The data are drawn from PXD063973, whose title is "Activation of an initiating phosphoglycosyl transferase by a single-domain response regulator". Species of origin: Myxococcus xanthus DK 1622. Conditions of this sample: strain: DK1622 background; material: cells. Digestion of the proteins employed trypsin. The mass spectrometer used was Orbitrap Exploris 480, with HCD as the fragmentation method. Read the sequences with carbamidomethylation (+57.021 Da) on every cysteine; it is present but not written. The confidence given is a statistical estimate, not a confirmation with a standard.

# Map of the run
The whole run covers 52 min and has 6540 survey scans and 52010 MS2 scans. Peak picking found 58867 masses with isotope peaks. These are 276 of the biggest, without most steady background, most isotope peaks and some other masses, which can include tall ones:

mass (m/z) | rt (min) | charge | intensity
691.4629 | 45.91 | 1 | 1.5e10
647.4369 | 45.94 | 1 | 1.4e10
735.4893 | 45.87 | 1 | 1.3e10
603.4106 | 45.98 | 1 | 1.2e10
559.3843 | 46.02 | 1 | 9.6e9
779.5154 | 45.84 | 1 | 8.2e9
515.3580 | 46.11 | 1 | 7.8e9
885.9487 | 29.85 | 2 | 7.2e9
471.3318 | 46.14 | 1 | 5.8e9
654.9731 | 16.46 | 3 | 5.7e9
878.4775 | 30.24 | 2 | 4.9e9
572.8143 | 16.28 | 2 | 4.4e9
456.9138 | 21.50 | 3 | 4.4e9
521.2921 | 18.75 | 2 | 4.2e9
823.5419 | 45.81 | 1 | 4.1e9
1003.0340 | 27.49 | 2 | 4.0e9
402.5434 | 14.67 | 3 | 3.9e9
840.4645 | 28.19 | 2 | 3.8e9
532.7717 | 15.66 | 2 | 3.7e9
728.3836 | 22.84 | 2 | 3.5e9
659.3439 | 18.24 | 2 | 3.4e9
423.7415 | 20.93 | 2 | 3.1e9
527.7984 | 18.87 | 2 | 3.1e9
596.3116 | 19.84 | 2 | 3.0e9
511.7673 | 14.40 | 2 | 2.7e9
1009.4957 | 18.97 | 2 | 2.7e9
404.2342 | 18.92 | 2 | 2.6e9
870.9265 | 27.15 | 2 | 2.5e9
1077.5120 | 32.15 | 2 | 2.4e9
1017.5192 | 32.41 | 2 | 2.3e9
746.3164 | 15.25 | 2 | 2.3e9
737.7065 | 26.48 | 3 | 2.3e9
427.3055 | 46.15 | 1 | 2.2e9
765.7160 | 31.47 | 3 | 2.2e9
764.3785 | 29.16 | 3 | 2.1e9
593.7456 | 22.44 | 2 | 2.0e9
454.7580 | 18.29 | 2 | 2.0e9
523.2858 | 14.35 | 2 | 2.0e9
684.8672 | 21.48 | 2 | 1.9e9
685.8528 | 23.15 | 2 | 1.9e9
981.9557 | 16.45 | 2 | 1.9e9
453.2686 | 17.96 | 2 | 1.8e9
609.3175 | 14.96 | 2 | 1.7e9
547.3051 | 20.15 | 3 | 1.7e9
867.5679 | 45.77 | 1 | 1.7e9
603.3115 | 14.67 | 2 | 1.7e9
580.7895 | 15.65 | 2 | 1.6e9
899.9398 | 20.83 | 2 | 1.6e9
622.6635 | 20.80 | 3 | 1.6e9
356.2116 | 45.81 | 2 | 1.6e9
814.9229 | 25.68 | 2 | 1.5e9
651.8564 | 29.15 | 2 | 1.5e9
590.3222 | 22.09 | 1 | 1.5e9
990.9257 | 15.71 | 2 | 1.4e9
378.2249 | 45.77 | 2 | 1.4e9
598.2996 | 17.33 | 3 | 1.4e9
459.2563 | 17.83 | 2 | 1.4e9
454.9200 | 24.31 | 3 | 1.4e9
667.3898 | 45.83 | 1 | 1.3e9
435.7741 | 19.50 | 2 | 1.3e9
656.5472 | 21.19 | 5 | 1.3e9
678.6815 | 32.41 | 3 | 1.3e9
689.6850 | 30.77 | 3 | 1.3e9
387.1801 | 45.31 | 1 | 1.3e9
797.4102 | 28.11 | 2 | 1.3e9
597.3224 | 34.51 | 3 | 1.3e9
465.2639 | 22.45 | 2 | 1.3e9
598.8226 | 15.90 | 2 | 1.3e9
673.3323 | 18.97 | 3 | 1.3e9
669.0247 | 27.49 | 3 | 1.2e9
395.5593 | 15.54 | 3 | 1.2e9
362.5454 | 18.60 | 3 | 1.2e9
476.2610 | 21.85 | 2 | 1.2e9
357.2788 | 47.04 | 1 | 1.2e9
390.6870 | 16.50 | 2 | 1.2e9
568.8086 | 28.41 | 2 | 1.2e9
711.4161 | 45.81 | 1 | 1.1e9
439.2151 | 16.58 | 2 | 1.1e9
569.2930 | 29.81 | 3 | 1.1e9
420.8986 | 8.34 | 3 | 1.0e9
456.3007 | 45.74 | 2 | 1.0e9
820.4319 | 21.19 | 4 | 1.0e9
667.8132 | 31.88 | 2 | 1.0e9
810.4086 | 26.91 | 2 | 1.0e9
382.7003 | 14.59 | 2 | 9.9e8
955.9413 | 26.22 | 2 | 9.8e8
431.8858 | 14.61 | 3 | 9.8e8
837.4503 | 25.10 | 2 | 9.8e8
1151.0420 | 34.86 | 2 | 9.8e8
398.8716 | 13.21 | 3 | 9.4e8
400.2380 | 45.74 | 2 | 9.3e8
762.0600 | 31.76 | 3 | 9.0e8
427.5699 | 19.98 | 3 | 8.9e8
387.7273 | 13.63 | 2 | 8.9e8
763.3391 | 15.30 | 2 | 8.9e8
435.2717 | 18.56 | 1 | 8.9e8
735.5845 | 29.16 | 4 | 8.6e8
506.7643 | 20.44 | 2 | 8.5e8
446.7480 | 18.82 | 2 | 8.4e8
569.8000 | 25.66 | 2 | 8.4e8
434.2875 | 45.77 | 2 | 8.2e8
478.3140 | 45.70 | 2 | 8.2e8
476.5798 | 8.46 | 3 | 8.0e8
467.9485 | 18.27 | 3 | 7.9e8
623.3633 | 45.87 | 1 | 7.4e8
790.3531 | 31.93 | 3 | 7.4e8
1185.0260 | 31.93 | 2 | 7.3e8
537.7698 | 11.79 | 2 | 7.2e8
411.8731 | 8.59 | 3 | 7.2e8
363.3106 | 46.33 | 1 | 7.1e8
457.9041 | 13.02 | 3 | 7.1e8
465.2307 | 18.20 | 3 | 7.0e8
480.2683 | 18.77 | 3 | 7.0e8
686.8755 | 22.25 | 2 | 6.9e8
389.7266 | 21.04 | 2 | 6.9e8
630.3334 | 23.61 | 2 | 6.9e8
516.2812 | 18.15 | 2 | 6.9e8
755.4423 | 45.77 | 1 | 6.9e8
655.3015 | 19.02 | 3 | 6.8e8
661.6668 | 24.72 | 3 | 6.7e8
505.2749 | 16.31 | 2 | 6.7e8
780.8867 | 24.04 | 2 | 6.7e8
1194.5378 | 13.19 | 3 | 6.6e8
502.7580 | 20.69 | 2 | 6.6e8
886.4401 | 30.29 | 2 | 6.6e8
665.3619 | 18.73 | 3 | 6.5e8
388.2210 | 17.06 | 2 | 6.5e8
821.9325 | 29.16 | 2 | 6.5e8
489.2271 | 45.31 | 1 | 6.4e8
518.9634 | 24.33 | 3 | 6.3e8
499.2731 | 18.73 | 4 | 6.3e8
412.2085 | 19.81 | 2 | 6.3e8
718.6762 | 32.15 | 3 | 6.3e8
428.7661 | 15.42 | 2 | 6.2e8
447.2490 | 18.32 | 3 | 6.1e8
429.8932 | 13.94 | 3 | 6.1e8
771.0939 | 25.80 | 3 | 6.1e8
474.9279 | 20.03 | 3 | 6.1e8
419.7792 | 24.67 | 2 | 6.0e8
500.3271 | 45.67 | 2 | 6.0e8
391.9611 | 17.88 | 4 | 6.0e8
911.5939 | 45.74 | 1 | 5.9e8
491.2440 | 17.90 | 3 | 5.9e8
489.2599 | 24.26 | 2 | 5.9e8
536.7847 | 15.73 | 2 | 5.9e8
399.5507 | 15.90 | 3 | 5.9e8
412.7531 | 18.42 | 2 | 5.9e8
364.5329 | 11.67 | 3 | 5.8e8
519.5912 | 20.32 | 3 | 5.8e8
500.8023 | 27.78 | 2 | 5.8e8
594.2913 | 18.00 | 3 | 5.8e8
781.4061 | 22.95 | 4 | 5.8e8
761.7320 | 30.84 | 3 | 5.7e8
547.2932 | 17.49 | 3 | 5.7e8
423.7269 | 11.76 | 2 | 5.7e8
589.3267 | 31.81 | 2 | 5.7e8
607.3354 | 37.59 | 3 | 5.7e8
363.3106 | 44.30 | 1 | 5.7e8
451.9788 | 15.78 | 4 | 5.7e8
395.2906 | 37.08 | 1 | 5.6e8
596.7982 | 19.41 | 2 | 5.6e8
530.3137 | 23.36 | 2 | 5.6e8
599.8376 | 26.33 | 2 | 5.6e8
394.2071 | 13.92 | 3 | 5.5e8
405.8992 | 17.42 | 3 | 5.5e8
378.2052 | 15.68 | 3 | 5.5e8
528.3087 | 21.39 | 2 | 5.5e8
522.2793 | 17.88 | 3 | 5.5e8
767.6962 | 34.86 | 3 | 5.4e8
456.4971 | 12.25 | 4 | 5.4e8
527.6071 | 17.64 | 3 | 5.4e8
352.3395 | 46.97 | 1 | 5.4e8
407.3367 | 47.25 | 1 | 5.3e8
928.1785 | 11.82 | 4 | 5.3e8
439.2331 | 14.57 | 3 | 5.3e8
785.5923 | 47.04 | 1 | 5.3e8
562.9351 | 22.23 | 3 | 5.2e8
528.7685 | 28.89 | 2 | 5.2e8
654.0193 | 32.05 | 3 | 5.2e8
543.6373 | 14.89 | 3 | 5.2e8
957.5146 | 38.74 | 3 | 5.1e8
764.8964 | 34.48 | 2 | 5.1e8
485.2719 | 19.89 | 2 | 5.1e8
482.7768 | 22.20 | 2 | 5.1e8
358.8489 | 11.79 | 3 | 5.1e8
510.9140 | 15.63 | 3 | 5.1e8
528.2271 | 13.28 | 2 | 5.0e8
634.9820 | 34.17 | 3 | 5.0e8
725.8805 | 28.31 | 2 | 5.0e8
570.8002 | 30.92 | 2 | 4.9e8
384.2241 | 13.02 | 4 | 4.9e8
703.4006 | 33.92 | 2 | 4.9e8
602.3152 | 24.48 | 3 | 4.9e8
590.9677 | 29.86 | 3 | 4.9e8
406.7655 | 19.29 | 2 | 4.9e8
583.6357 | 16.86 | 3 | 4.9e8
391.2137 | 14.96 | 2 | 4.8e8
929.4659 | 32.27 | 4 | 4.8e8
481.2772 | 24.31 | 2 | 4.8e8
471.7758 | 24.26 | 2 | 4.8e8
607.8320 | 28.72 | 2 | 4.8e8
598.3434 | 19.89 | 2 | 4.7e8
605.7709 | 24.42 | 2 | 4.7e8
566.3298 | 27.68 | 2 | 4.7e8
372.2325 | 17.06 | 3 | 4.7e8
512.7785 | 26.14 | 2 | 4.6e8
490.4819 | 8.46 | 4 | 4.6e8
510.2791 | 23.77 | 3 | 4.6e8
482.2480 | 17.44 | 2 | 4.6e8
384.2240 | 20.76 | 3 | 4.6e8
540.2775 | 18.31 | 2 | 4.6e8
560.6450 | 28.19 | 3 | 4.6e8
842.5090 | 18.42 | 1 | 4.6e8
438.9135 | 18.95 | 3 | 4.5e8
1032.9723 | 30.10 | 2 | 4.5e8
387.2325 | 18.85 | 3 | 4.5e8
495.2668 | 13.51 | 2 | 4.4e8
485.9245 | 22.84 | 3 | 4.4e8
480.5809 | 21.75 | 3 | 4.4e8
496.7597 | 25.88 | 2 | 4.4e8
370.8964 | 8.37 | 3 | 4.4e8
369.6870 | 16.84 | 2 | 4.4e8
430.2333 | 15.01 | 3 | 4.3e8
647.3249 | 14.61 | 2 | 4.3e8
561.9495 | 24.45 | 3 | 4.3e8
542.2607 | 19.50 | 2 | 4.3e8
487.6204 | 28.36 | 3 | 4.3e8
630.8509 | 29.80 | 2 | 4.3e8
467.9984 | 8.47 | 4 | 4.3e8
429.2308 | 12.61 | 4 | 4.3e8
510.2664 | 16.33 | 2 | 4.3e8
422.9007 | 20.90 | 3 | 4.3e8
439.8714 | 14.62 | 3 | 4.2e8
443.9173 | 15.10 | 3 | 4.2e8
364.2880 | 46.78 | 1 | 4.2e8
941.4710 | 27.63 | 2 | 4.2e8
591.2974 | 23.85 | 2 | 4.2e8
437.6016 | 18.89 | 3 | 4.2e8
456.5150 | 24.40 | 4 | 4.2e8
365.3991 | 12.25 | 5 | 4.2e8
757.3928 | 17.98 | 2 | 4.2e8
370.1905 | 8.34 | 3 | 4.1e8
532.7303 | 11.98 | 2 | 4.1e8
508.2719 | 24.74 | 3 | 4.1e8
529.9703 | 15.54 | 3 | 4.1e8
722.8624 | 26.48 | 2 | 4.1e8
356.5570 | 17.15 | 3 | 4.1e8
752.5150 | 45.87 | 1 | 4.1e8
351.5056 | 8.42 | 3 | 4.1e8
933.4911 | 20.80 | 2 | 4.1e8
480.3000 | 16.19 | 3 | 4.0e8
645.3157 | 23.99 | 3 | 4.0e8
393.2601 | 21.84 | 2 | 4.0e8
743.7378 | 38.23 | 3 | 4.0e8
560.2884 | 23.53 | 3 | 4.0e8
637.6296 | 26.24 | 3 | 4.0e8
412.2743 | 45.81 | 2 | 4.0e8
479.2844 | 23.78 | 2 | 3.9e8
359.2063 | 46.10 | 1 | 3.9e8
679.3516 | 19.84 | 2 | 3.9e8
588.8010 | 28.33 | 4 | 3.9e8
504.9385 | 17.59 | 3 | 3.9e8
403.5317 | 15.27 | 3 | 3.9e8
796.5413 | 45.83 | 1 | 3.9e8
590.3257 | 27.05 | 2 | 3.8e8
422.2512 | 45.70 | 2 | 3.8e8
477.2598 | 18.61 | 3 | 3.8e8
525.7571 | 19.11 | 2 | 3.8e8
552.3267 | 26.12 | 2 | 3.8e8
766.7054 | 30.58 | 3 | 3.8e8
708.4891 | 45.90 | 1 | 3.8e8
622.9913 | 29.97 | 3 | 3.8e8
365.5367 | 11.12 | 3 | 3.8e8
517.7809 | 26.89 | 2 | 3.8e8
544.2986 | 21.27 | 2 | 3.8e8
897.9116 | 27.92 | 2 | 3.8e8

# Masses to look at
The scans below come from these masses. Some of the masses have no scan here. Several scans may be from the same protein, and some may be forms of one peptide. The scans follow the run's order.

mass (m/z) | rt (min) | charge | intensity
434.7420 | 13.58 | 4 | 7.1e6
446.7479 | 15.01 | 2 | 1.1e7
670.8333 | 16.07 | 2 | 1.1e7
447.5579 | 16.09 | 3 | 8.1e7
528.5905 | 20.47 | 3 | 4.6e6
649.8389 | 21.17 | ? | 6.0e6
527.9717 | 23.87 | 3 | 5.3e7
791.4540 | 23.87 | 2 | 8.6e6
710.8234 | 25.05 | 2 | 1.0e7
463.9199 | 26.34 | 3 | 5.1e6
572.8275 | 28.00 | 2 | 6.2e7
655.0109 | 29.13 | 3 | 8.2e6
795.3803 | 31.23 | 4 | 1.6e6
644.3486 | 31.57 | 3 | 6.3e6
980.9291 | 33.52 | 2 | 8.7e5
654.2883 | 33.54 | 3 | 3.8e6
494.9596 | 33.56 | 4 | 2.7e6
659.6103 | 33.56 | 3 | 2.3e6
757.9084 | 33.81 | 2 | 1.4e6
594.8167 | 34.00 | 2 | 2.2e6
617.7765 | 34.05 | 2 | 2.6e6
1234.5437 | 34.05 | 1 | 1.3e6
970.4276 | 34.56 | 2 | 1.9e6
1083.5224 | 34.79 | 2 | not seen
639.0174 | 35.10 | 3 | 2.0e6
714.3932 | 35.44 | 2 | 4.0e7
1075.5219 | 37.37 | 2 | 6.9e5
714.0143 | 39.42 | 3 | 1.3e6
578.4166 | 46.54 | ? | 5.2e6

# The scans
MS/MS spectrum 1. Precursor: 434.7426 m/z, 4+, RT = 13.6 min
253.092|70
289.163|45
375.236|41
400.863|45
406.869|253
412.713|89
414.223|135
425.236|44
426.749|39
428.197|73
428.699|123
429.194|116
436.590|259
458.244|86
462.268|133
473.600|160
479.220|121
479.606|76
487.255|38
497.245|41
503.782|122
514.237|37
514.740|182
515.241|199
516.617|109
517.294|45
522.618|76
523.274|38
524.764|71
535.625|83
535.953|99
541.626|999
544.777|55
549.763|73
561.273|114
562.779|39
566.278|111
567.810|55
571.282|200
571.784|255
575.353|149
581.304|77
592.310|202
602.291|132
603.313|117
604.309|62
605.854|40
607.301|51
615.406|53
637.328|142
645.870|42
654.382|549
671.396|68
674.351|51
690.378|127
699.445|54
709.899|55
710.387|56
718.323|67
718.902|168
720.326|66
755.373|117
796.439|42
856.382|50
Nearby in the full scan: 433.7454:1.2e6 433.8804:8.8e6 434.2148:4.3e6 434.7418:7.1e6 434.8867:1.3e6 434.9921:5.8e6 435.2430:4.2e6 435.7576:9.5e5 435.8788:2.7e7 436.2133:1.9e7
Interpretation: LGEEPVRKHDLSSLR
Estimated confidence: firm
Could also be: none
Source protein: Acetyl-coenzyme A synthetase (acsA, Q1D984)
Peaks accounted for: internal HD 253.092; y_3 375.236; y_7 2+ 414.223; b_4 429.194; y_11 3+ 436.590; y_4 462.268; y_12 3+ 479.606; y_13 3+ 522.618; y_14 3+ 541.626; y_5 575.353; b_10 2+ 581.304; y_10 2+ 605.854; y_11-NH3 2+ 645.870; y_11 2+ 654.382; y_6 690.378; y_12-H2O 2+ 709.899; y_12-NH3 2+ 710.387; y_12 2+ 718.902

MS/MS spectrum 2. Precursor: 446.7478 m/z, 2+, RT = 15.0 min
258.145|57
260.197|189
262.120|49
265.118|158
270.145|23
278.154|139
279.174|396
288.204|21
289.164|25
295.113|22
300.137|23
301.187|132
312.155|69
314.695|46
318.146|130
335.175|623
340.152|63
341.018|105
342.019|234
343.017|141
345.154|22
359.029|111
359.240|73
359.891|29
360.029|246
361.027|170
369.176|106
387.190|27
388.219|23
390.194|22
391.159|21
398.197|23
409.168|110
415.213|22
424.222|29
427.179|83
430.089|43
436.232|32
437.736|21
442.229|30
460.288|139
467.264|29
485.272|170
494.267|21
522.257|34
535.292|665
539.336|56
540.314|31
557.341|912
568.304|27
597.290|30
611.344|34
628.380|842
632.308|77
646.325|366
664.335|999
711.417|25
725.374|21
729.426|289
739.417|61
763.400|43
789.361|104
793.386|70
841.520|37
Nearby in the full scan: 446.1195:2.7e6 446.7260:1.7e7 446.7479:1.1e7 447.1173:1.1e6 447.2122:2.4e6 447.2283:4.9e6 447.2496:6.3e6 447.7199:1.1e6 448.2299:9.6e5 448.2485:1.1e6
Interpretation: YTAPTAIR
Estimated confidence: tentative
Could also be: YTAPTALR (tentative)
Source protein: Acetyl-coenzyme A synthetase (acsA, Q1D984)
Fragments explained for the first candidate: b_2 265.118; internal TAP 270.145; y_5 2+ 279.174; y_2 288.204; y_6 2+ 314.695; b_3-H2O 318.146; y_3 359.240; y_4 460.288; y_5-H2O 539.336; y_5-NH3 540.314; y_5 557.341; y_6 628.380; y_7-H2O 711.417; y_7 729.426

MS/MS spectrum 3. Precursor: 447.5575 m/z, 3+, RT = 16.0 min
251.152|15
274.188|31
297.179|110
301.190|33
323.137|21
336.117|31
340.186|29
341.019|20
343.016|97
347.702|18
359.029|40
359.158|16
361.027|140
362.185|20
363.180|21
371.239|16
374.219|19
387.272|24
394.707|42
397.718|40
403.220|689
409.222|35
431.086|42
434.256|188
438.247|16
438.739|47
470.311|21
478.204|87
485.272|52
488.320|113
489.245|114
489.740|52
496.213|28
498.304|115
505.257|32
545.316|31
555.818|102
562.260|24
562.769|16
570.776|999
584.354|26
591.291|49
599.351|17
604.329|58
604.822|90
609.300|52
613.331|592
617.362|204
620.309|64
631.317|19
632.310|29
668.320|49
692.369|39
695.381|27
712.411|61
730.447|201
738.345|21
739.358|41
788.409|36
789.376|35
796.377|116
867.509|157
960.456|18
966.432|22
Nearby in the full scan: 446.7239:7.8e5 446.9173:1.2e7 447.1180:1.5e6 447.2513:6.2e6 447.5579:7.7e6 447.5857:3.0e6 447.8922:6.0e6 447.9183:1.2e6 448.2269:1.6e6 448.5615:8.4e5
Interpretation: TVYGDPDRYVR
Estimated confidence: firm
Could also be: none
Source protein: Acetyl-coenzyme A synthetase (acsA, Q1D984)
Peaks accounted for: y_2 274.188; y_4 2+ 297.179; internal YGD 336.117; y_6-NH3 2+ 394.707; y_6 2+ 403.220; y_8 2+ 489.245; y_9-NH3 2+ 562.260; y_9 2+ 570.776; y_10 2+ 620.309; internal PDRYV 631.317; y_6-NH3 788.409; y_8-NH3 960.456

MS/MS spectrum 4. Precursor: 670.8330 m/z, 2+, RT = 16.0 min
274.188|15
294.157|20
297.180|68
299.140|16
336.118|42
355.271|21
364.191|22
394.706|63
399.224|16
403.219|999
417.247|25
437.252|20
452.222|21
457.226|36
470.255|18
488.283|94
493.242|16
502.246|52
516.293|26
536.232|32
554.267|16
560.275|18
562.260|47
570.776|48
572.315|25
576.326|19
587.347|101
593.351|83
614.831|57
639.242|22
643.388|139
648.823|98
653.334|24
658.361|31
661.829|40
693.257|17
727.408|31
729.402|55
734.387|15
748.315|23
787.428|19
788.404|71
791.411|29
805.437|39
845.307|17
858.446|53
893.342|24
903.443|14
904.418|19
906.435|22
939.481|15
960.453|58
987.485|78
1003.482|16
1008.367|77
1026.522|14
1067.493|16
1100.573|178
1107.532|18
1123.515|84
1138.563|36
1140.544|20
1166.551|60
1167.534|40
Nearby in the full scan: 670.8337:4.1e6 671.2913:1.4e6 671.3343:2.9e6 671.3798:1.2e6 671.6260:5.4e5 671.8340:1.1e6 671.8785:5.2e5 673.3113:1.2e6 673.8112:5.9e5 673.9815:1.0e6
Same neutral mass as scan 3, at another charge and at about the same time. Recurring here: scan 3's y_2, y_6 2+ and y_9 2+.
Interpretation: TVYGDPDRYVR
Estimated confidence: firm
Could also be: none
Source protein: Acetyl-coenzyme A synthetase (acsA, Q1D984)
Peaks accounted for: y_2 274.188; internal YGD 336.118; b_3 364.191; y_6-NH3 2+ 394.706; y_6 2+ 403.219; y_3 437.252; y_7-NH3 2+ 452.222; b_5 536.232; y_9-NH3 2+ 562.260; y_9 2+ 570.776; y_4-NH3 576.326; y_4 593.351; precursor-H2O 2+ 661.829; b_7 748.315; y_6-H2O 787.428; y_6-NH3 788.404; y_6 805.437; y_7-NH3 903.443; b_8 904.418; y_8-NH3 960.453; b_9 1067.493; y_9-NH3 1123.515; y_9 1140.544; b_10 1166.551

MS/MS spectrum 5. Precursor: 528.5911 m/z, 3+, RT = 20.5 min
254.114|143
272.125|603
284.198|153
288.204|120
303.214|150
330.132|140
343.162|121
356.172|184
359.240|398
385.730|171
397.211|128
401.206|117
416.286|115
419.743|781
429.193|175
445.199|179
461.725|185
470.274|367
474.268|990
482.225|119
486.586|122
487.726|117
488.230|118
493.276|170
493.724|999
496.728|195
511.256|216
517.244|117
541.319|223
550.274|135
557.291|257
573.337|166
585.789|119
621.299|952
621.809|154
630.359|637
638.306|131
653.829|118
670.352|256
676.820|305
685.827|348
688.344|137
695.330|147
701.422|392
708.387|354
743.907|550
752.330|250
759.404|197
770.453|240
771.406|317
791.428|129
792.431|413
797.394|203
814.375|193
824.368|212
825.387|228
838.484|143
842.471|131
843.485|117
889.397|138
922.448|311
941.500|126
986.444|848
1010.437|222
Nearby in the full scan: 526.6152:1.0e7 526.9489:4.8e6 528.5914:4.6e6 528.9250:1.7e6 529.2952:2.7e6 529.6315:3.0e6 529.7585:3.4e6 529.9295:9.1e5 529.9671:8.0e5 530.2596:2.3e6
Interpretation: NVEAALPHMPTM[Oxidation]EK
Estimated confidence: good
Could also be: NVEAALPHM[Oxidation]PTMEK (speculative)
Source protein: Acetyl-coenzyme A synthetase (acsA, Q1D984)
Fragments explained for the first candidate: y_4-NH3 2+ 254.114; internal EAA 272.125; b_3 343.162; y_7 2+ 445.199; y_8-CH4SO 2+ 461.725; y_8 2+ 493.724; y_9 2+ 550.274; y_5-CH4SO 557.291; y_10 2+ 585.789; y_5 621.299; y_12-CH4SO 2+ 653.829; y_12-H2O 2+ 676.820; y_12 2+ 685.827; y_6 752.330; y_7 889.397; y_8-CH4SO 922.448; y_8 986.444

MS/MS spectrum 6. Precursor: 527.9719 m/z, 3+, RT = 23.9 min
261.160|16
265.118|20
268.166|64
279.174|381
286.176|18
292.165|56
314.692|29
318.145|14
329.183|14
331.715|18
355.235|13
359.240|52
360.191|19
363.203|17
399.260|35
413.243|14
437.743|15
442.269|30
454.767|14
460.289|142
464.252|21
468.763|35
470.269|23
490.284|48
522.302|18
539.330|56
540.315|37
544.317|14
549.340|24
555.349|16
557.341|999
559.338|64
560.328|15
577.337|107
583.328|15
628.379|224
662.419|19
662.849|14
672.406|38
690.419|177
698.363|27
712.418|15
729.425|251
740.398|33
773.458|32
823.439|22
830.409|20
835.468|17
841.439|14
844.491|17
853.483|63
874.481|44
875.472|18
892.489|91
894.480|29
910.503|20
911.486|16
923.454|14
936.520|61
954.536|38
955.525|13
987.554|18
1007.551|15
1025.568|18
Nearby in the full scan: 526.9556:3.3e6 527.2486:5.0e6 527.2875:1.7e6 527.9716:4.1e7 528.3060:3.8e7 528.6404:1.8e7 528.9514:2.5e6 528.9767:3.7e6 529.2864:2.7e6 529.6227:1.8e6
Interpretation: YKATILYTAPTAIR
Estimated confidence: firm
Could also be: none
Source protein: Acetyl-coenzyme A synthetase (acsA, Q1D984)
Peaks accounted for: internal YT 265.118; internal ATI-H2O 268.166; y_5 2+ 279.174; internal ATI 286.176; b_2 292.165; y_6 2+ 314.692; y_3 359.240; b_3 363.203; internal ATIL 399.260; y_8-H2O 2+ 437.743; y_4 460.289; b_4 464.252; b_8-H2O 2+ 468.763; y_5-H2O 539.330; y_5-NH3 540.315; a_5 549.340; y_5 557.341; b_5 577.337; y_6 628.379; a_6 662.419; b_6-H2O 672.406; b_6 690.419; y_7 729.425; b_7-H2O 835.468; b_7 853.483; y_8-H2O 874.481; y_8 892.489; b_8-H2O 936.520; b_8 954.536; y_9-H2O 987.554; b_9-H2O 1007.551; b_9 1025.568

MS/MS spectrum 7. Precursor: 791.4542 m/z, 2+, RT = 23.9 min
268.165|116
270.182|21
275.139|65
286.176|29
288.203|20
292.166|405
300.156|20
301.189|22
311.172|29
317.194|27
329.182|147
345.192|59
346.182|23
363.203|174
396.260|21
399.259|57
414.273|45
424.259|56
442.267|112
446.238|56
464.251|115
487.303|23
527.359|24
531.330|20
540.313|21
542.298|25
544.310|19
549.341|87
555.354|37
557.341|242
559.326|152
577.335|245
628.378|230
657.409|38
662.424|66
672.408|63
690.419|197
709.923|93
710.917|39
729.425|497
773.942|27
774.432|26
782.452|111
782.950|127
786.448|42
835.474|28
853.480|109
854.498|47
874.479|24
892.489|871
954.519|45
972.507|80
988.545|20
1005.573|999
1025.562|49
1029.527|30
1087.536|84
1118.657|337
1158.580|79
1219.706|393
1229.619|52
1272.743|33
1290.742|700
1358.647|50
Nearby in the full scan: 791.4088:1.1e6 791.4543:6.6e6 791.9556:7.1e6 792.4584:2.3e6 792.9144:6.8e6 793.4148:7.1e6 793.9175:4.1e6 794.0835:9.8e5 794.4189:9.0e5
The same neutral mass as scan 6, at another charge and at about the same time. Shared peaks include scan 6's b_5, b_6, b_7, b_9, y_5, y_6, y_7 and y_8.
Interpretation: YKATILYTAPTAIR
Estimated confidence: firm
Could also be: none
Source protein: Acetyl-coenzyme A synthetase (acsA, Q1D984)
Peaks accounted for: internal ATI-H2O 268.165; b_2-NH3 275.139; internal ATI 286.176; y_2 288.203; b_2 292.166; internal KAT 301.189; b_3-H2O 345.192; b_3 363.203; internal ATIL 399.259; internal KATI 414.273; b_4-H2O 446.238; b_4 464.251; y_5-NH3 540.313; a_5 549.341; y_5 557.341; b_5-H2O 559.326; b_5 577.335; y_6 628.378; a_6 662.424; b_6-H2O 672.408; b_6 690.419; y_13 2+ 709.923; y_7 729.425; precursor-H2O 2+ 782.452; precursor-H2O 2+ isotope 782.950; b_7-H2O 835.474; b_7 853.480; y_8-H2O 874.479; y_8 892.489; y_9-NH3 988.545; y_9 1005.573; b_9 1025.562; y_10 1118.657; y_11 1219.706; y_12-H2O 1272.743; y_12 1290.742

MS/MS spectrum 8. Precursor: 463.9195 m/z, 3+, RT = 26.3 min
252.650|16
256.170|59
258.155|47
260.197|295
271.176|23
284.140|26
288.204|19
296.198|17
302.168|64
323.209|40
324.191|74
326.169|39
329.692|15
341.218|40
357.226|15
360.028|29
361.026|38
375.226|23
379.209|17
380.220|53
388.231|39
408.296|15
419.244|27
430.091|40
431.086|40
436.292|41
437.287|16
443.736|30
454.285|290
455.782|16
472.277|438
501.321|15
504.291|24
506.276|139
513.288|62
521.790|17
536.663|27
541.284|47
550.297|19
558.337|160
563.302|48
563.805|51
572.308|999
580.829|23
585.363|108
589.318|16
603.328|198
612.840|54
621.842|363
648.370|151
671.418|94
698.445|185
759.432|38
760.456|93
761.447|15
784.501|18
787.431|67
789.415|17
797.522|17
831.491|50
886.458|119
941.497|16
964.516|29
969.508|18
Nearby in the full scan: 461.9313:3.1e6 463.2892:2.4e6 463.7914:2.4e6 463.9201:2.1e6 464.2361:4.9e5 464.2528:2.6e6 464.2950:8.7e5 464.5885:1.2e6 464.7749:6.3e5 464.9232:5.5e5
Interpretation: FVTRPWPSMLR
Estimated confidence: firm
Could also be: none
Source protein: Acetyl-coenzyme A synthetase (acsA, Q1D984)
Peaks accounted for: b_4 2+ 252.650; internal TR 258.155; y_2-NH3 271.176; internal PW 284.140; y_2 288.204; y_5 2+ 302.168; internal VTR 357.226; y_3 419.244; y_7 2+ 443.736; b_4 504.291; y_4 506.276; y_8 2+ 521.790; internal TRPW 541.284; y_9-H2O 2+ 563.302; y_9-H2O 2+ isotope 563.805; y_9 2+ 572.308; y_5 603.328; y_10-H2O 2+ 612.840; y_10 2+ 621.842; a_6 759.432; b_6 787.431; y_6 789.415; y_7 886.458

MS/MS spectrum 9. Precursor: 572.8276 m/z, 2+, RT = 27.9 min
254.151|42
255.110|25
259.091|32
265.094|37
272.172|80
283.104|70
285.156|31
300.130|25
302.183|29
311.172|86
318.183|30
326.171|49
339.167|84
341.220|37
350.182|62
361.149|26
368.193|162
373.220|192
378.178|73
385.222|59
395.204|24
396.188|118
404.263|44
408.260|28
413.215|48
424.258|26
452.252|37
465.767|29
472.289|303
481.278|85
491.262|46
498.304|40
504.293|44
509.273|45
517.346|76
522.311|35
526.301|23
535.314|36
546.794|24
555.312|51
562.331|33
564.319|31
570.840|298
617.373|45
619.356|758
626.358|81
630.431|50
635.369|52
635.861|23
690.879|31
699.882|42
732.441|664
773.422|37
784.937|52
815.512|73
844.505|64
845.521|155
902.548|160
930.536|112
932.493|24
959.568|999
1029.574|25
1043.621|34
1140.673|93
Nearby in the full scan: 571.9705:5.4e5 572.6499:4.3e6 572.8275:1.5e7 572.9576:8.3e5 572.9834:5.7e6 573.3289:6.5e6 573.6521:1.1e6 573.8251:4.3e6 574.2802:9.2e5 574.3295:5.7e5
Interpretation: GQGGLLFVTRP
Estimated confidence: firm
Could also be: none
Source protein: Acetyl-coenzyme A synthetase (acsA, Q1D984)
Peaks accounted for: y_2 272.172; b_4-NH3 283.104; b_4 300.130; internal GGLL 341.220; y_3 373.220; a_5 385.222; b_5-H2O 395.204; b_5-NH3 396.188; b_5 413.215; y_4 472.289; a_6 498.304; internal FVTR 504.293; b_6-NH3 509.273; b_6 526.301; y_10-H2O 2+ 535.314; precursor-NH3 2+ 564.319; y_5 619.356; y_6 732.441; y_7 845.521; y_8 902.548; y_9 959.568

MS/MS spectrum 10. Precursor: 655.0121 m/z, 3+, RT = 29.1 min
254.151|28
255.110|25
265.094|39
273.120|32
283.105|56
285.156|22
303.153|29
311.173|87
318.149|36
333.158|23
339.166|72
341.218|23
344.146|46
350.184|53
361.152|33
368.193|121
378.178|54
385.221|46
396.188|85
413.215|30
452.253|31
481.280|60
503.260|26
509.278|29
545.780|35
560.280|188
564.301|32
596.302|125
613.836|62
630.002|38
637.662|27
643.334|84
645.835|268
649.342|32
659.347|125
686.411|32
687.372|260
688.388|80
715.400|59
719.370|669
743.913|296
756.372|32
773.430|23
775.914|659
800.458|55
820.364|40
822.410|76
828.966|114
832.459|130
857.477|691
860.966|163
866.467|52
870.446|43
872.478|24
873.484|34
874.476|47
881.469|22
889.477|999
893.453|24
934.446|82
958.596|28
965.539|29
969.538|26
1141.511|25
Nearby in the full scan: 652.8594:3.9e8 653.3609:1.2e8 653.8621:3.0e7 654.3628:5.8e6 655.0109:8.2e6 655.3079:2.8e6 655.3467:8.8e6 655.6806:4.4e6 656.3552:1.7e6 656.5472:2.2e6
Interpretation: GQGGLLFVTRPW[Dioxidation]PSM[Oxidation]LR
Estimated confidence: fair
Could also be: none
Source protein: Acetyl-coenzyme A synthetase (acsA, Q1D984), if the peptide is right
Peaks accounted for: b_4-NH3 283.105; internal GGLL 341.218; a_5 385.221; b_5-NH3 396.188; b_5 413.215; b_6-NH3 509.278; y_8 2+ 545.780; y_9-CH4SO 2+ 564.301; y_9 2+ 596.302; y_10-CH4SO 2+ 613.836; y_10 2+ 645.835; precursor-NH3 3+ 649.342; y_11-CH4SO 2+ 687.372; y_11 2+ 719.370; y_12-CH4SO 2+ 743.913; y_12 2+ 775.914; y_13-CH4SO 2+ 800.458; y_6-NH3 820.364; y_14-CH4SO 2+ 828.966; y_13 2+ 832.459; y_15-CH4SO 2+ 857.477; y_14 2+ 860.966; y_7-CH4SO 870.446; b_9 873.484; y_15 2+ 889.477; y_7 934.446

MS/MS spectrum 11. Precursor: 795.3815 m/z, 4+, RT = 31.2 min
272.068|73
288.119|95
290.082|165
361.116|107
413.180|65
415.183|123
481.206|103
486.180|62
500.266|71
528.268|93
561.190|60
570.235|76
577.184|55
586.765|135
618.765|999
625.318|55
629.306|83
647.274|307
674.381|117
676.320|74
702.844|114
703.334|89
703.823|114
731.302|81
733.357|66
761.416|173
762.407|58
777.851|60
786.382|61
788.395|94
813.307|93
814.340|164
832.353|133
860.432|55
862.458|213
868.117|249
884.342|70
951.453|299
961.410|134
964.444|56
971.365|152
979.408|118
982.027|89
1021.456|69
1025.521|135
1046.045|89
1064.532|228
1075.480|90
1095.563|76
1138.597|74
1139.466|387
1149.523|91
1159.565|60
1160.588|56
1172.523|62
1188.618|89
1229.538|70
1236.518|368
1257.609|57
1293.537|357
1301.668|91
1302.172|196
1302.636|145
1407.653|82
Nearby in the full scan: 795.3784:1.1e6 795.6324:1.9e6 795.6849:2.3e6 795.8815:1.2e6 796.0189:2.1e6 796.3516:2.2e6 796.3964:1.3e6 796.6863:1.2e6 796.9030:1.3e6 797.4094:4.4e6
Interpretation: SAECEPEWVESEHPLFILYTSGSTGKPK
Estimated confidence: good
Could also be: none
Source protein: Acetyl-coenzyme A synthetase (acsA, Q1D984)
Peaks accounted for: b_3 288.119; b_5 577.184; y_7 674.381; y_8 761.416; y_9 862.458; y_23 3+ 868.117; b_8-H2O 971.365; y_10 1025.521; y_19 2+ 1046.045; y_20 2+ 1095.563; y_11 1138.597; y_21 2+ 1188.618; y_23 2+ 1301.668; y_23 2+ isotope 1302.172

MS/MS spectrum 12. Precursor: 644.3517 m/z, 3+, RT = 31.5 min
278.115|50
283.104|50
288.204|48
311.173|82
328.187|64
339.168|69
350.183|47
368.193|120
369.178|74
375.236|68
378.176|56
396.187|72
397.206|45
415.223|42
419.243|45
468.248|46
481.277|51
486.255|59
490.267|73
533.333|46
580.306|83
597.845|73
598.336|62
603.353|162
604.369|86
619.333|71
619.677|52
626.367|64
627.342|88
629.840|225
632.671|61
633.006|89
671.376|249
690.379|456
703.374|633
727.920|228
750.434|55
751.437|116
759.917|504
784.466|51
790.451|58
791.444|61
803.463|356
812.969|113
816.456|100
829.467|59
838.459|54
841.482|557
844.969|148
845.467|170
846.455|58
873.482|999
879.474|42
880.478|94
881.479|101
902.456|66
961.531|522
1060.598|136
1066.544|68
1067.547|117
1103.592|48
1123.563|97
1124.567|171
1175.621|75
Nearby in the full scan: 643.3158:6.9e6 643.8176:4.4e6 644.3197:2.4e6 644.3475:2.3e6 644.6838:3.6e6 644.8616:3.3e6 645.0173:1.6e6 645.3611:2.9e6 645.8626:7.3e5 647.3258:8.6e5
Interpretation: GQGGLLFVTRPWPSM[Oxidation]LR
Estimated confidence: firm
Could also be: none
Source protein: Acetyl-coenzyme A synthetase (acsA, Q1D984)
Peaks accounted for: b_4-NH3 283.104; y_2 288.204; b_5-NH3 396.187; y_9 2+ 580.306; y_10-CH4SO 2+ 597.845; y_10 2+ 629.840; y_11-CH4SO 2+ 671.376; y_11 2+ 703.374; y_12-CH4SO 2+ 727.920; y_12 2+ 759.917; y_14-CH4SO 2+ 812.969; y_13 2+ 816.456; y_7-CH4SO 838.459; y_14 2+ 844.969; y_14 2+ isotope 845.467; b_9 873.482; y_7 902.456
Likely interfering peptide: LDVSALSLDSLR/2 at m/z 644.86, with b_3 328.187; y_3 375.236; b_5 486.255; y_6 690.379; y_7 803.463; y_9 961.531; y_10 1060.598; y_11 1175.621

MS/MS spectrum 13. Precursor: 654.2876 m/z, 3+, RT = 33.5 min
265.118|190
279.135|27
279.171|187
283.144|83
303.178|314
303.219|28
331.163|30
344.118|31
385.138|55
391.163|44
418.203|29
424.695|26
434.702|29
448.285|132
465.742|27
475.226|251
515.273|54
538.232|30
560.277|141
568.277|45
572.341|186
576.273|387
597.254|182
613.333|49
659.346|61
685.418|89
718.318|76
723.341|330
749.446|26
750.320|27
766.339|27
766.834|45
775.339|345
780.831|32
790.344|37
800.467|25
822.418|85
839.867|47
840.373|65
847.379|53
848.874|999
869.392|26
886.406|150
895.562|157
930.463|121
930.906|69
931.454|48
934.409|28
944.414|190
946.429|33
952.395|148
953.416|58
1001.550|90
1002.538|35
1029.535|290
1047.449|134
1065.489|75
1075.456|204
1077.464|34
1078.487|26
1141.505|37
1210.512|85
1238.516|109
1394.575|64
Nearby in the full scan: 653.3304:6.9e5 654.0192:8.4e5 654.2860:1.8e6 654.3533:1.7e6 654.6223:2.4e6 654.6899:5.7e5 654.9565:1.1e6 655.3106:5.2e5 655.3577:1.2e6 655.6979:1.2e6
Interpretation: TYFNELPGMYFTGDGAR plus a sodium ion in place of a proton (+21.982 Da), site not determined
Estimated confidence: good
Could also be: none
Source protein: Acetyl-coenzyme A synthetase (acsA, Q1D984)
Peaks accounted for: b_2 265.118; y_3 303.178; y_4 418.203; y_8-H2O 2+ 434.702; y_5 475.226; y_6 576.273; y_13 2+ 718.318; y_7 723.341; y_14-H2O 2+ 766.339; y_14-H2O 2+ isotope 766.834; y_14 2+ 775.339; b_6 790.344; y_15-H2O 2+ 839.867; y_15-H2O 2+ isotope 840.373; y_15 2+ 848.874; y_8 886.406; b_8 944.414; b_9 1075.456; b_10 1238.516

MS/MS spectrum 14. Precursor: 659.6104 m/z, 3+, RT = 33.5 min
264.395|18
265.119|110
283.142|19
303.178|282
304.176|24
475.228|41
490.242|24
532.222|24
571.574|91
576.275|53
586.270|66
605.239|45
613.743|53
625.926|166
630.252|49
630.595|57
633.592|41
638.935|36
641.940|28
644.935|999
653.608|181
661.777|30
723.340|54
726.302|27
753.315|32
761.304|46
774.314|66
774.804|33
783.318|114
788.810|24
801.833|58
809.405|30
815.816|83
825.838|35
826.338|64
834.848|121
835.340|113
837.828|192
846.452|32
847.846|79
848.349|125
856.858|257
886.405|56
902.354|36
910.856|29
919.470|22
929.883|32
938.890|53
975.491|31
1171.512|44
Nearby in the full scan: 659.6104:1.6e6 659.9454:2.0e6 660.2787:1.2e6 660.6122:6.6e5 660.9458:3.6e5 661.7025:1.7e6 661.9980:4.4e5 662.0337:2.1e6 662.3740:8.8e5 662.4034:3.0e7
Relative to scan 13, this peptide measures about 15.97 Da heavier. The peaks in common include that scan's b_2, y_3, y_5, y_6, y_7 and y_8. Moved by the same mass, divided by the ion's charge: that scan's y_13 2+ to 726.302, y_14 2+ to 783.318, y_15 2+ to 856.858.
Interpretation: TYFNELPGMYFTGDGAR, carrying a calcium ion in place of two protons (+37.947 Da) at an undetermined site
Estimated confidence: good
Could also be: none
Source protein: Acetyl-coenzyme A synthetase (acsA, Q1D984)
Peaks accounted for: b_2 265.119; y_3 303.178; y_5 475.228; y_15 3+ 571.574; y_6 576.275; y_11 2+ 586.270; y_16 3+ 625.926; precursor-H2O 3+ 653.608; y_7 723.340; y_13 2+ 726.302; y_14-H2O 2+ 774.314; y_14-NH3 2+ 774.804; y_14 2+ 783.318; y_15-H2O 2+ 847.846; y_15-NH3 2+ 848.349; y_15 2+ 856.858; y_8 886.405; y_16-NH3 2+ 929.883; y_11 1171.512

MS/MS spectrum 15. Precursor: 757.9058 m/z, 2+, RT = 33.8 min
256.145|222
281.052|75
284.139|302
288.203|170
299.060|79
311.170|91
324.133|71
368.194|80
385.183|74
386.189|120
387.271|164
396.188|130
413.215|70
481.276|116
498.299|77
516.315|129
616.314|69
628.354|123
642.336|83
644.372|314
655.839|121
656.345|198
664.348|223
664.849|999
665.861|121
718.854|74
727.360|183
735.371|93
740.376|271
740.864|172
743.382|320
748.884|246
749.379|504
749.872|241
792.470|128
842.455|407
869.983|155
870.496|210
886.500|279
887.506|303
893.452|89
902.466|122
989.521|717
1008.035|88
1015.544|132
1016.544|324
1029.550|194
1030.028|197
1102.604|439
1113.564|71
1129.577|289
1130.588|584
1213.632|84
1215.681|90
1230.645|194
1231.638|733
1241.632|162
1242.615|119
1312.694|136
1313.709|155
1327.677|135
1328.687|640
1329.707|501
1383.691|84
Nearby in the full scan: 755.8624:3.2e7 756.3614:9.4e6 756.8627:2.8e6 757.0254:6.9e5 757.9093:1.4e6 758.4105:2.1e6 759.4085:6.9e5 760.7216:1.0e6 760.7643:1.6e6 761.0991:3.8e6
Relative to scan 9, this peptide measures about 370.16 Da heavier. Recurring here: scan 9's b_5. Shifted by that mass: that scan's y_2 to 642.336 (y_5 here), y_3 to 743.382 (y_6 here), y_4 to 842.455 (y_7 here), y_5 to 989.521 (y_8 here), y_6 to 1102.604 (y_9 here).
Interpretation: GQGGLLFVTRPWPS
Estimated confidence: firm
Could also be: none
Source protein: Acetyl-coenzyme A synthetase (acsA, Q1D984)
Peaks accounted for: b_5-NH3 396.188; b_5 413.215; y_5 642.336; b_7-NH3 656.345; y_6 743.382; y_7 842.455; y_8 989.521; y_9 1102.604; y_10 1215.681

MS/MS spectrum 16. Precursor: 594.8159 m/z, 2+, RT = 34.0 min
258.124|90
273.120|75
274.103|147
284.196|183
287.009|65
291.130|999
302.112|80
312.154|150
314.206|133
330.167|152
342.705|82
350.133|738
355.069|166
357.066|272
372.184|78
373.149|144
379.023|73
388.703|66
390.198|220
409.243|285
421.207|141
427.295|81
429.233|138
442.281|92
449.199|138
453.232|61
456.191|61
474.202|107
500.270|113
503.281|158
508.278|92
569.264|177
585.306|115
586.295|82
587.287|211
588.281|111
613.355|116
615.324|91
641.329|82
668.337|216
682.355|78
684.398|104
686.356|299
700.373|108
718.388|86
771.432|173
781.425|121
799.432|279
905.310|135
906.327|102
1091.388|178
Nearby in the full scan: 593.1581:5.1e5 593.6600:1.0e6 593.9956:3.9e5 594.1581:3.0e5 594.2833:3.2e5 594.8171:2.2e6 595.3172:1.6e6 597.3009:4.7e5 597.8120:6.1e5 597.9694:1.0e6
Interpretation: LVAWDTLVSGQ
Estimated confidence: firm
Could also be: none
Source protein: Acetyl-coenzyme A synthetase (acsA, Q1D984)
Peaks accounted for: y_3-H2O 273.120; y_3-NH3 274.103; b_3 284.196; y_3 291.130; internal DTL-H2O 312.154; internal TLV 314.206; internal DTL 330.167; y_4-H2O 372.184; internal AWD 373.149; y_4 390.198; internal DTLV 429.233; y_5 503.281; b_5 585.306; b_6-H2O 668.337; b_6 686.356; b_7-H2O 781.425; b_7 799.432

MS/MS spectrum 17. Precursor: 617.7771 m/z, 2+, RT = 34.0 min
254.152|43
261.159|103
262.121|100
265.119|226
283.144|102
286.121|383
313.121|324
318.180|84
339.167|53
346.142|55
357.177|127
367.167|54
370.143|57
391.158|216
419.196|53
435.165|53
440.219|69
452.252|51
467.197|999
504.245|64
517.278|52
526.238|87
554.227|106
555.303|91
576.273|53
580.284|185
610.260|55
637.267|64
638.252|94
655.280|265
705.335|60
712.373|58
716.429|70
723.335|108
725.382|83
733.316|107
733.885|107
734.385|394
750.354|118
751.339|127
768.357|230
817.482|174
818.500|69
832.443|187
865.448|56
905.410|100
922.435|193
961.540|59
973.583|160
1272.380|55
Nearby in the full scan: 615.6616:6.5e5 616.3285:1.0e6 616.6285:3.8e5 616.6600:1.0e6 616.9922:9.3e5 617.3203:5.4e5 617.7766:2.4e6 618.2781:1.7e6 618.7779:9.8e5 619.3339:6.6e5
Interpretation: TYFNELPGMY
Estimated confidence: firm
Could also be: none
Source protein: Acetyl-coenzyme A synthetase (acsA, Q1D984)
Peaks accounted for: internal FN 262.121; b_2 265.119; internal PGM 286.121; y_2 313.121; internal NEL-H2O 339.167; internal NEL 357.177; y_3 370.143; y_4 467.197; internal FNEL 504.245; b_4 526.238; internal YFNE 554.227; y_5 580.284; b_5-H2O 637.267; b_5-NH3 638.252; b_5 655.280; b_6-H2O 750.354; b_6-NH3 751.339; b_6 768.357; b_8-NH3 905.410; b_8 922.435

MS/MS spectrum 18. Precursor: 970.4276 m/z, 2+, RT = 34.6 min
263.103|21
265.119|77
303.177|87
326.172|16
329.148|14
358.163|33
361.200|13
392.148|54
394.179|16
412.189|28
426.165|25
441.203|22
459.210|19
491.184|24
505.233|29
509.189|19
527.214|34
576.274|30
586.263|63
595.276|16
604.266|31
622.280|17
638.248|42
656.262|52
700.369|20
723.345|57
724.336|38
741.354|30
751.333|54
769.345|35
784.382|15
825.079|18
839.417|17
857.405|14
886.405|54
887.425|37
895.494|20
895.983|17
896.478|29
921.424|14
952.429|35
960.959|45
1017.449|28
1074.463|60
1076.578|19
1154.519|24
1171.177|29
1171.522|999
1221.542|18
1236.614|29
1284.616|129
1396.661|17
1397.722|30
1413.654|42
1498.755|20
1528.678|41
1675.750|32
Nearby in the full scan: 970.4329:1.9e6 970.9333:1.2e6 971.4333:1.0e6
Relative to scan 13, this peptide measures about 21.00 Da lighter. The peaks in common include that scan's b_2, y_3, y_6, y_7 and y_8. Shifted by that mass: scan 13's b_6 to 769.345.
Interpretation: TYFN[Deamidated]ELPGMYFTGDGAR
Estimated confidence: firm
Could also be: none
Source protein: Acetyl-coenzyme A synthetase (acsA, Q1D984)
Peaks accounted for: internal FN[Deamidated] 263.103; b_2 265.119; y_3 303.177; internal N[Deamidated]EL 358.163; internal FN[Deamidated]E 392.148; b_3-H2O 394.179; b_3 412.189; internal YFN[Deamidated] 426.165; internal FN[Deamidated]EL 505.233; b_4 527.214; y_6 576.274; y_11 2+ 586.263; b_5-H2O 638.248; b_5 656.262; y_7 723.345; b_6-H2O 751.333; b_6 769.345; y_8 886.405; y_9 1017.449; y_10 1074.463; y_11 1171.522; y_12 1284.616; y_13 1413.654; y_14 1528.678; y_15 1675.750

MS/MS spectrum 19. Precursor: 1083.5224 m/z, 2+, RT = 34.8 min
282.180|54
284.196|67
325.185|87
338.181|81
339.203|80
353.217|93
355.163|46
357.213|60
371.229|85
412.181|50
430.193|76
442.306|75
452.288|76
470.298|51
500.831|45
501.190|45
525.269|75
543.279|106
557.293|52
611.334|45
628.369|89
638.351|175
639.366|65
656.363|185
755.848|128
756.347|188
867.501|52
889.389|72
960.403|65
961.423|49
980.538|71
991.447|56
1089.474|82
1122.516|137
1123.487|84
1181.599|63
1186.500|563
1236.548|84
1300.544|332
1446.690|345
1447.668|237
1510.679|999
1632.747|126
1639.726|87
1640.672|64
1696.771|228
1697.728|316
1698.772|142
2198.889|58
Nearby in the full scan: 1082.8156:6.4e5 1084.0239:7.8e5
Interpretation: LLGSVGEPINPEAW[Dioxidation]M[Oxidation]WYR
Estimated confidence: tentative
Could also be: LLGSVGEPINPEAWM[Oxidation]W[Dioxidation]YR (tentative); LLGSVGEPINPEAW[Dioxidation]MW[Oxidation]YR (speculative)
Source protein: Acetyl-coenzyme A synthetase (acsA, Q1D984)
Fragments explained for the first candidate: b_3 284.196; internal PIN 325.185; y_2 338.181; b_4-H2O 353.217; internal LGSV 357.213; b_4 371.229; internal NPEA 412.181; a_5 442.306; b_5-H2O 452.288; b_5 470.298; a_7 628.369; b_7-H2O 638.351; b_7 656.363; y_11 2+ 755.848; y_11 2+ isotope 756.347; y_6 960.403; y_16-H2O 2+ 961.423; b_10 980.538; y_8 1186.500; y_9-CH4SO 1236.548; y_9 1300.544; y_11-CH4SO 1446.690; y_11 1510.679; y_13-CH4SO 1632.747; y_12 1639.726

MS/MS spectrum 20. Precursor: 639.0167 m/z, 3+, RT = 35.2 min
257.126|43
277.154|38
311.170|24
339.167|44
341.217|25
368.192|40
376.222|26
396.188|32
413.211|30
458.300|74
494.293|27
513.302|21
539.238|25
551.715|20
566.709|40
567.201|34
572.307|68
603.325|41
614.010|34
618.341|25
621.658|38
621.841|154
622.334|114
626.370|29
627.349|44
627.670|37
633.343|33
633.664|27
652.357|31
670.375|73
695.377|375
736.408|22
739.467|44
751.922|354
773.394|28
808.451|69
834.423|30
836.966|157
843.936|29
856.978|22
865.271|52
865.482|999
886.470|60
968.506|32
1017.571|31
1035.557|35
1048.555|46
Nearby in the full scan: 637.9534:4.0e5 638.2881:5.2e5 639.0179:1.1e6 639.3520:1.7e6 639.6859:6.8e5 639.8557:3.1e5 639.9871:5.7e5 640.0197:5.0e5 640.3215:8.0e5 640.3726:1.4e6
Against scan 12, the neutral mass is about 16.01 Da lighter. Moved by the same mass, divided by the ion's charge: that scan's y_7 to 886.470, y_9 2+ to 572.307, y_10 2+ to 621.841, y_11 2+ to 695.377, y_12 2+ to 751.922.
Interpretation: GQGGLLFVTRPWPSMLR
Estimated confidence: firm
Could also be: none
Source protein: Acetyl-coenzyme A synthetase (acsA, Q1D984)
Peaks accounted for: internal GGLL 341.217; b_5-NH3 396.188; b_5 413.211; y_9 2+ 572.307; y_5 603.325; y_10 2+ 621.841; precursor-NH3 3+ 633.343; y_11 2+ 695.377; y_12 2+ 751.922; y_13 2+ 808.451; y_14 2+ 836.966; y_15-NH3 2+ 856.978; y_15 2+ 865.482; y_7 886.470

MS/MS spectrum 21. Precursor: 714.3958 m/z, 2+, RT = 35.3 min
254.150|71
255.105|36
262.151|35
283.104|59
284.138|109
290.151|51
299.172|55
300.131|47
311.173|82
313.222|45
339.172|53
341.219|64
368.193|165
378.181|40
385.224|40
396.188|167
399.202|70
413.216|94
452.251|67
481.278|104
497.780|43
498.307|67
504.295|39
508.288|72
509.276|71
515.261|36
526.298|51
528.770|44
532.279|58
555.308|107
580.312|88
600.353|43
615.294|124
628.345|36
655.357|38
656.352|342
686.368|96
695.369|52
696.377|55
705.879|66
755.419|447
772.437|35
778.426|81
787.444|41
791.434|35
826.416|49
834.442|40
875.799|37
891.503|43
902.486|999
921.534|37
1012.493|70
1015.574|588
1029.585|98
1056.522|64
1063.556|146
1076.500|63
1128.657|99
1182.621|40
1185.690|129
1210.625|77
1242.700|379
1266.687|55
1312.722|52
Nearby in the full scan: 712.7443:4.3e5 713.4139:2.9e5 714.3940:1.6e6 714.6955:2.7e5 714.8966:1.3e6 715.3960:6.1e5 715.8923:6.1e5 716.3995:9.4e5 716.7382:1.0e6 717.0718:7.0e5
Against scan 15, the neutral mass is about 87.02 Da lighter. The peaks in common include scan 15's b_5. Moved by the same mass: scan 15's y_5 to 555.308 (y_4 here), y_6 to 656.352 (y_5 here), y_7 to 755.419 (y_6 here), y_8 to 902.486 (y_7 here), y_9 to 1015.574 (y_8 here).
Interpretation: GQGGLLFVTRPWP
Estimated confidence: firm
Could also be: none
Source protein: Acetyl-coenzyme A synthetase (acsA, Q1D984)
Peaks accounted for: b_4-NH3 283.104; y_2-H2O 284.138; b_4 300.131; internal GGLL 341.219; b_5-NH3 396.188; y_3 399.202; b_5 413.216; a_6 498.307; internal FVTR 504.295; y_8 2+ 508.288; b_6-NH3 509.276; b_6 526.298; y_4 555.308; b_7-H2O 655.357; y_5 656.352; precursor-NH3 2+ 705.879; y_6 755.419; b_8 772.437; y_7 902.486; y_8 1015.574; b_10 1029.585; y_9 1128.657; y_10 1185.690; y_11 1242.700; b_12 1312.722

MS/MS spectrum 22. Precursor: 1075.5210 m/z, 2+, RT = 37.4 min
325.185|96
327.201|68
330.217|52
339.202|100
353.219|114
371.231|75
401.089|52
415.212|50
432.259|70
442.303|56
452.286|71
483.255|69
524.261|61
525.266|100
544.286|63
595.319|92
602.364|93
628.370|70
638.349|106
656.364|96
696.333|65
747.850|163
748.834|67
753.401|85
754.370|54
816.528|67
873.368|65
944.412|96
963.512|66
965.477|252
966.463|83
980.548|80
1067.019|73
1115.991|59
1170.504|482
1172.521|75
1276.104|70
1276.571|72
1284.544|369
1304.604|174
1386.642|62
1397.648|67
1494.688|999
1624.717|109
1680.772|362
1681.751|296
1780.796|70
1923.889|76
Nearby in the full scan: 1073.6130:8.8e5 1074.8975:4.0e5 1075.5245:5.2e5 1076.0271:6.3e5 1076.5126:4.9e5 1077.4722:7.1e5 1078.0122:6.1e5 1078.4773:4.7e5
Interpretation: LLGSVGEPINPEAW[Dioxidation]MWYR
Estimated confidence: fair
Could also be: LLGSVGEPINPEAWM[Dioxidation]WYR (speculative); LLGSVGEPINPEAWMW[Dioxidation]YR (speculative)
Source protein: Acetyl-coenzyme A synthetase (acsA, Q1D984)
Fragments explained for the first candidate: internal PIN 325.185; b_4-H2O 353.219; b_4 371.231; b_5-H2O 452.286; y_3 524.261; a_7 628.370; b_7-H2O 638.349; b_7 656.364; y_11 2+ 747.850; b_8 753.401; y_5 873.368; y_6 944.412; b_10-NH3 963.512; b_10 980.548; precursor-NH3 2+ 1067.019; y_8 1170.504; y_9 1284.544; y_10 1397.648; y_11 1494.688; y_13 1680.772; y_16 1923.889

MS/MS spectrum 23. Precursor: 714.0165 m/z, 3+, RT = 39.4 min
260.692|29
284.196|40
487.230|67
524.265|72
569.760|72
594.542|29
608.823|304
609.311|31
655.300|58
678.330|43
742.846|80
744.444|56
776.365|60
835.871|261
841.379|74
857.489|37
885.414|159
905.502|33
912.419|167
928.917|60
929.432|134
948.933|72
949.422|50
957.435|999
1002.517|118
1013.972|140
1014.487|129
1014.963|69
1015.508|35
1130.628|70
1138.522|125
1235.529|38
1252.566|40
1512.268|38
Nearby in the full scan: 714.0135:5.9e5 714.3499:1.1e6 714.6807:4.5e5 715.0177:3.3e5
Interpretation: LLGSVGEPINPEAWMWYR with a sodium ion in place of a proton (+21.982 Da); the site is not settled
Estimated confidence: good
Could also be: none
Source protein: Acetyl-coenzyme A synthetase (acsA, Q1D984)
Peaks accounted for: b_3 284.196; y_3 524.265; y_8 2+ 569.760; y_4 655.300; b_7 678.330; y_13 2+ 835.871; y_5 841.379; y_14 2+ 885.414; y_6 912.419; y_15 2+ 928.917; y_16-NH3 2+ 948.933; y_16 2+ 957.435; b_10 1002.517; y_17 2+ 1013.972; y_8 1138.522; y_9-NH3 1235.529; y_9 1252.566

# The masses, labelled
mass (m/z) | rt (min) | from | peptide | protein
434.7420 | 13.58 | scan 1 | LGEEPVRKHDLSSLR | acsA
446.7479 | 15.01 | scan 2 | YTAPTAIR (I or L uncertain) | acsA
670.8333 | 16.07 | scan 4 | TVYGDPDRYVR | acsA
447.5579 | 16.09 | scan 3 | TVYGDPDRYVR | acsA
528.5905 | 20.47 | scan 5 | NVEAALPHMPTM[Oxidation]EK (site uncertain) | acsA
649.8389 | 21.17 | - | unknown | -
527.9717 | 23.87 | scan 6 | YKATILYTAPTAIR | acsA
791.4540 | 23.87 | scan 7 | YKATILYTAPTAIR | acsA
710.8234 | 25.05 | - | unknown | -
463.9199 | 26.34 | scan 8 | FVTRPWPSMLR | acsA
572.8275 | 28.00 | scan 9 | GQGGLLFVTRP | acsA
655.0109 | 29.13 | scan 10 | GQGGLLFVTRPW[Dioxidation]PSM[Oxidation]LR (uncertain) | acsA, if the peptide is right
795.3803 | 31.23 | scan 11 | SAECEPEWVESEHPLFILYTSGSTGKPK | acsA
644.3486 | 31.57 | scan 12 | GQGGLLFVTRPWPSM[Oxidation]LR | acsA
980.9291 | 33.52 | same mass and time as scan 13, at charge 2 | TYFNELPGMYFTGDGAR + a sodium ion in place of a proton (+21.982 Da) (site open) | acsA
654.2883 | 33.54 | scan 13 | TYFNELPGMYFTGDGAR with a sodium ion in place of a proton (+21.982 Da); the site is not settled | acsA
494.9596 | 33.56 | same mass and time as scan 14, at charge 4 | TYFNELPGMYFTGDGAR with a calcium ion in place of two protons (+37.947 Da) (unlocalised) | acsA
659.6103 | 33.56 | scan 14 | TYFNELPGMYFTGDGAR with a calcium ion in place of two protons (+37.947 Da) (unlocalised) | acsA
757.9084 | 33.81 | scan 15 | GQGGLLFVTRPWPS | acsA
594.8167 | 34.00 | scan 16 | LVAWDTLVSGQ | acsA
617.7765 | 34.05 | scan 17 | TYFNELPGMY | acsA
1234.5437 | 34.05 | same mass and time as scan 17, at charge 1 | TYFNELPGMY | acsA
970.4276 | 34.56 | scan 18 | TYFN[Deamidated]ELPGMYFTGDGAR | acsA
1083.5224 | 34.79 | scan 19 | LLGSVGEPINPEAW[Dioxidation]M[Oxidation]WYR (site uncertain) | acsA
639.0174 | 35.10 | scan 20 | GQGGLLFVTRPWPSMLR | acsA
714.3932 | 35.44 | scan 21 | GQGGLLFVTRPWP | acsA
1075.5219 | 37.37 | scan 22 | LLGSVGEPINPEAW[Dioxidation]MWYR (site uncertain) | acsA
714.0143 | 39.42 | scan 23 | LLGSVGEPINPEAWMWYR, carrying a sodium ion in place of a proton (+21.982 Da) at an undetermined site | acsA
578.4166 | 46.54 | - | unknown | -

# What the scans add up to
- Scans 1, 2, 3, 4, 5, 6, 7, 8, 9, 11, 12, 13, 14, 15, 16, 17, 18, 19, 20, 21, 22 and 23: 15 peptides of Acetyl-coenzyme A synthetase (acsA, Q1D984). These scans cover residues 216-229, 247-285, 362-375, 380-412 and 472-516 of its 658 residues. Scan 10 may belong here too.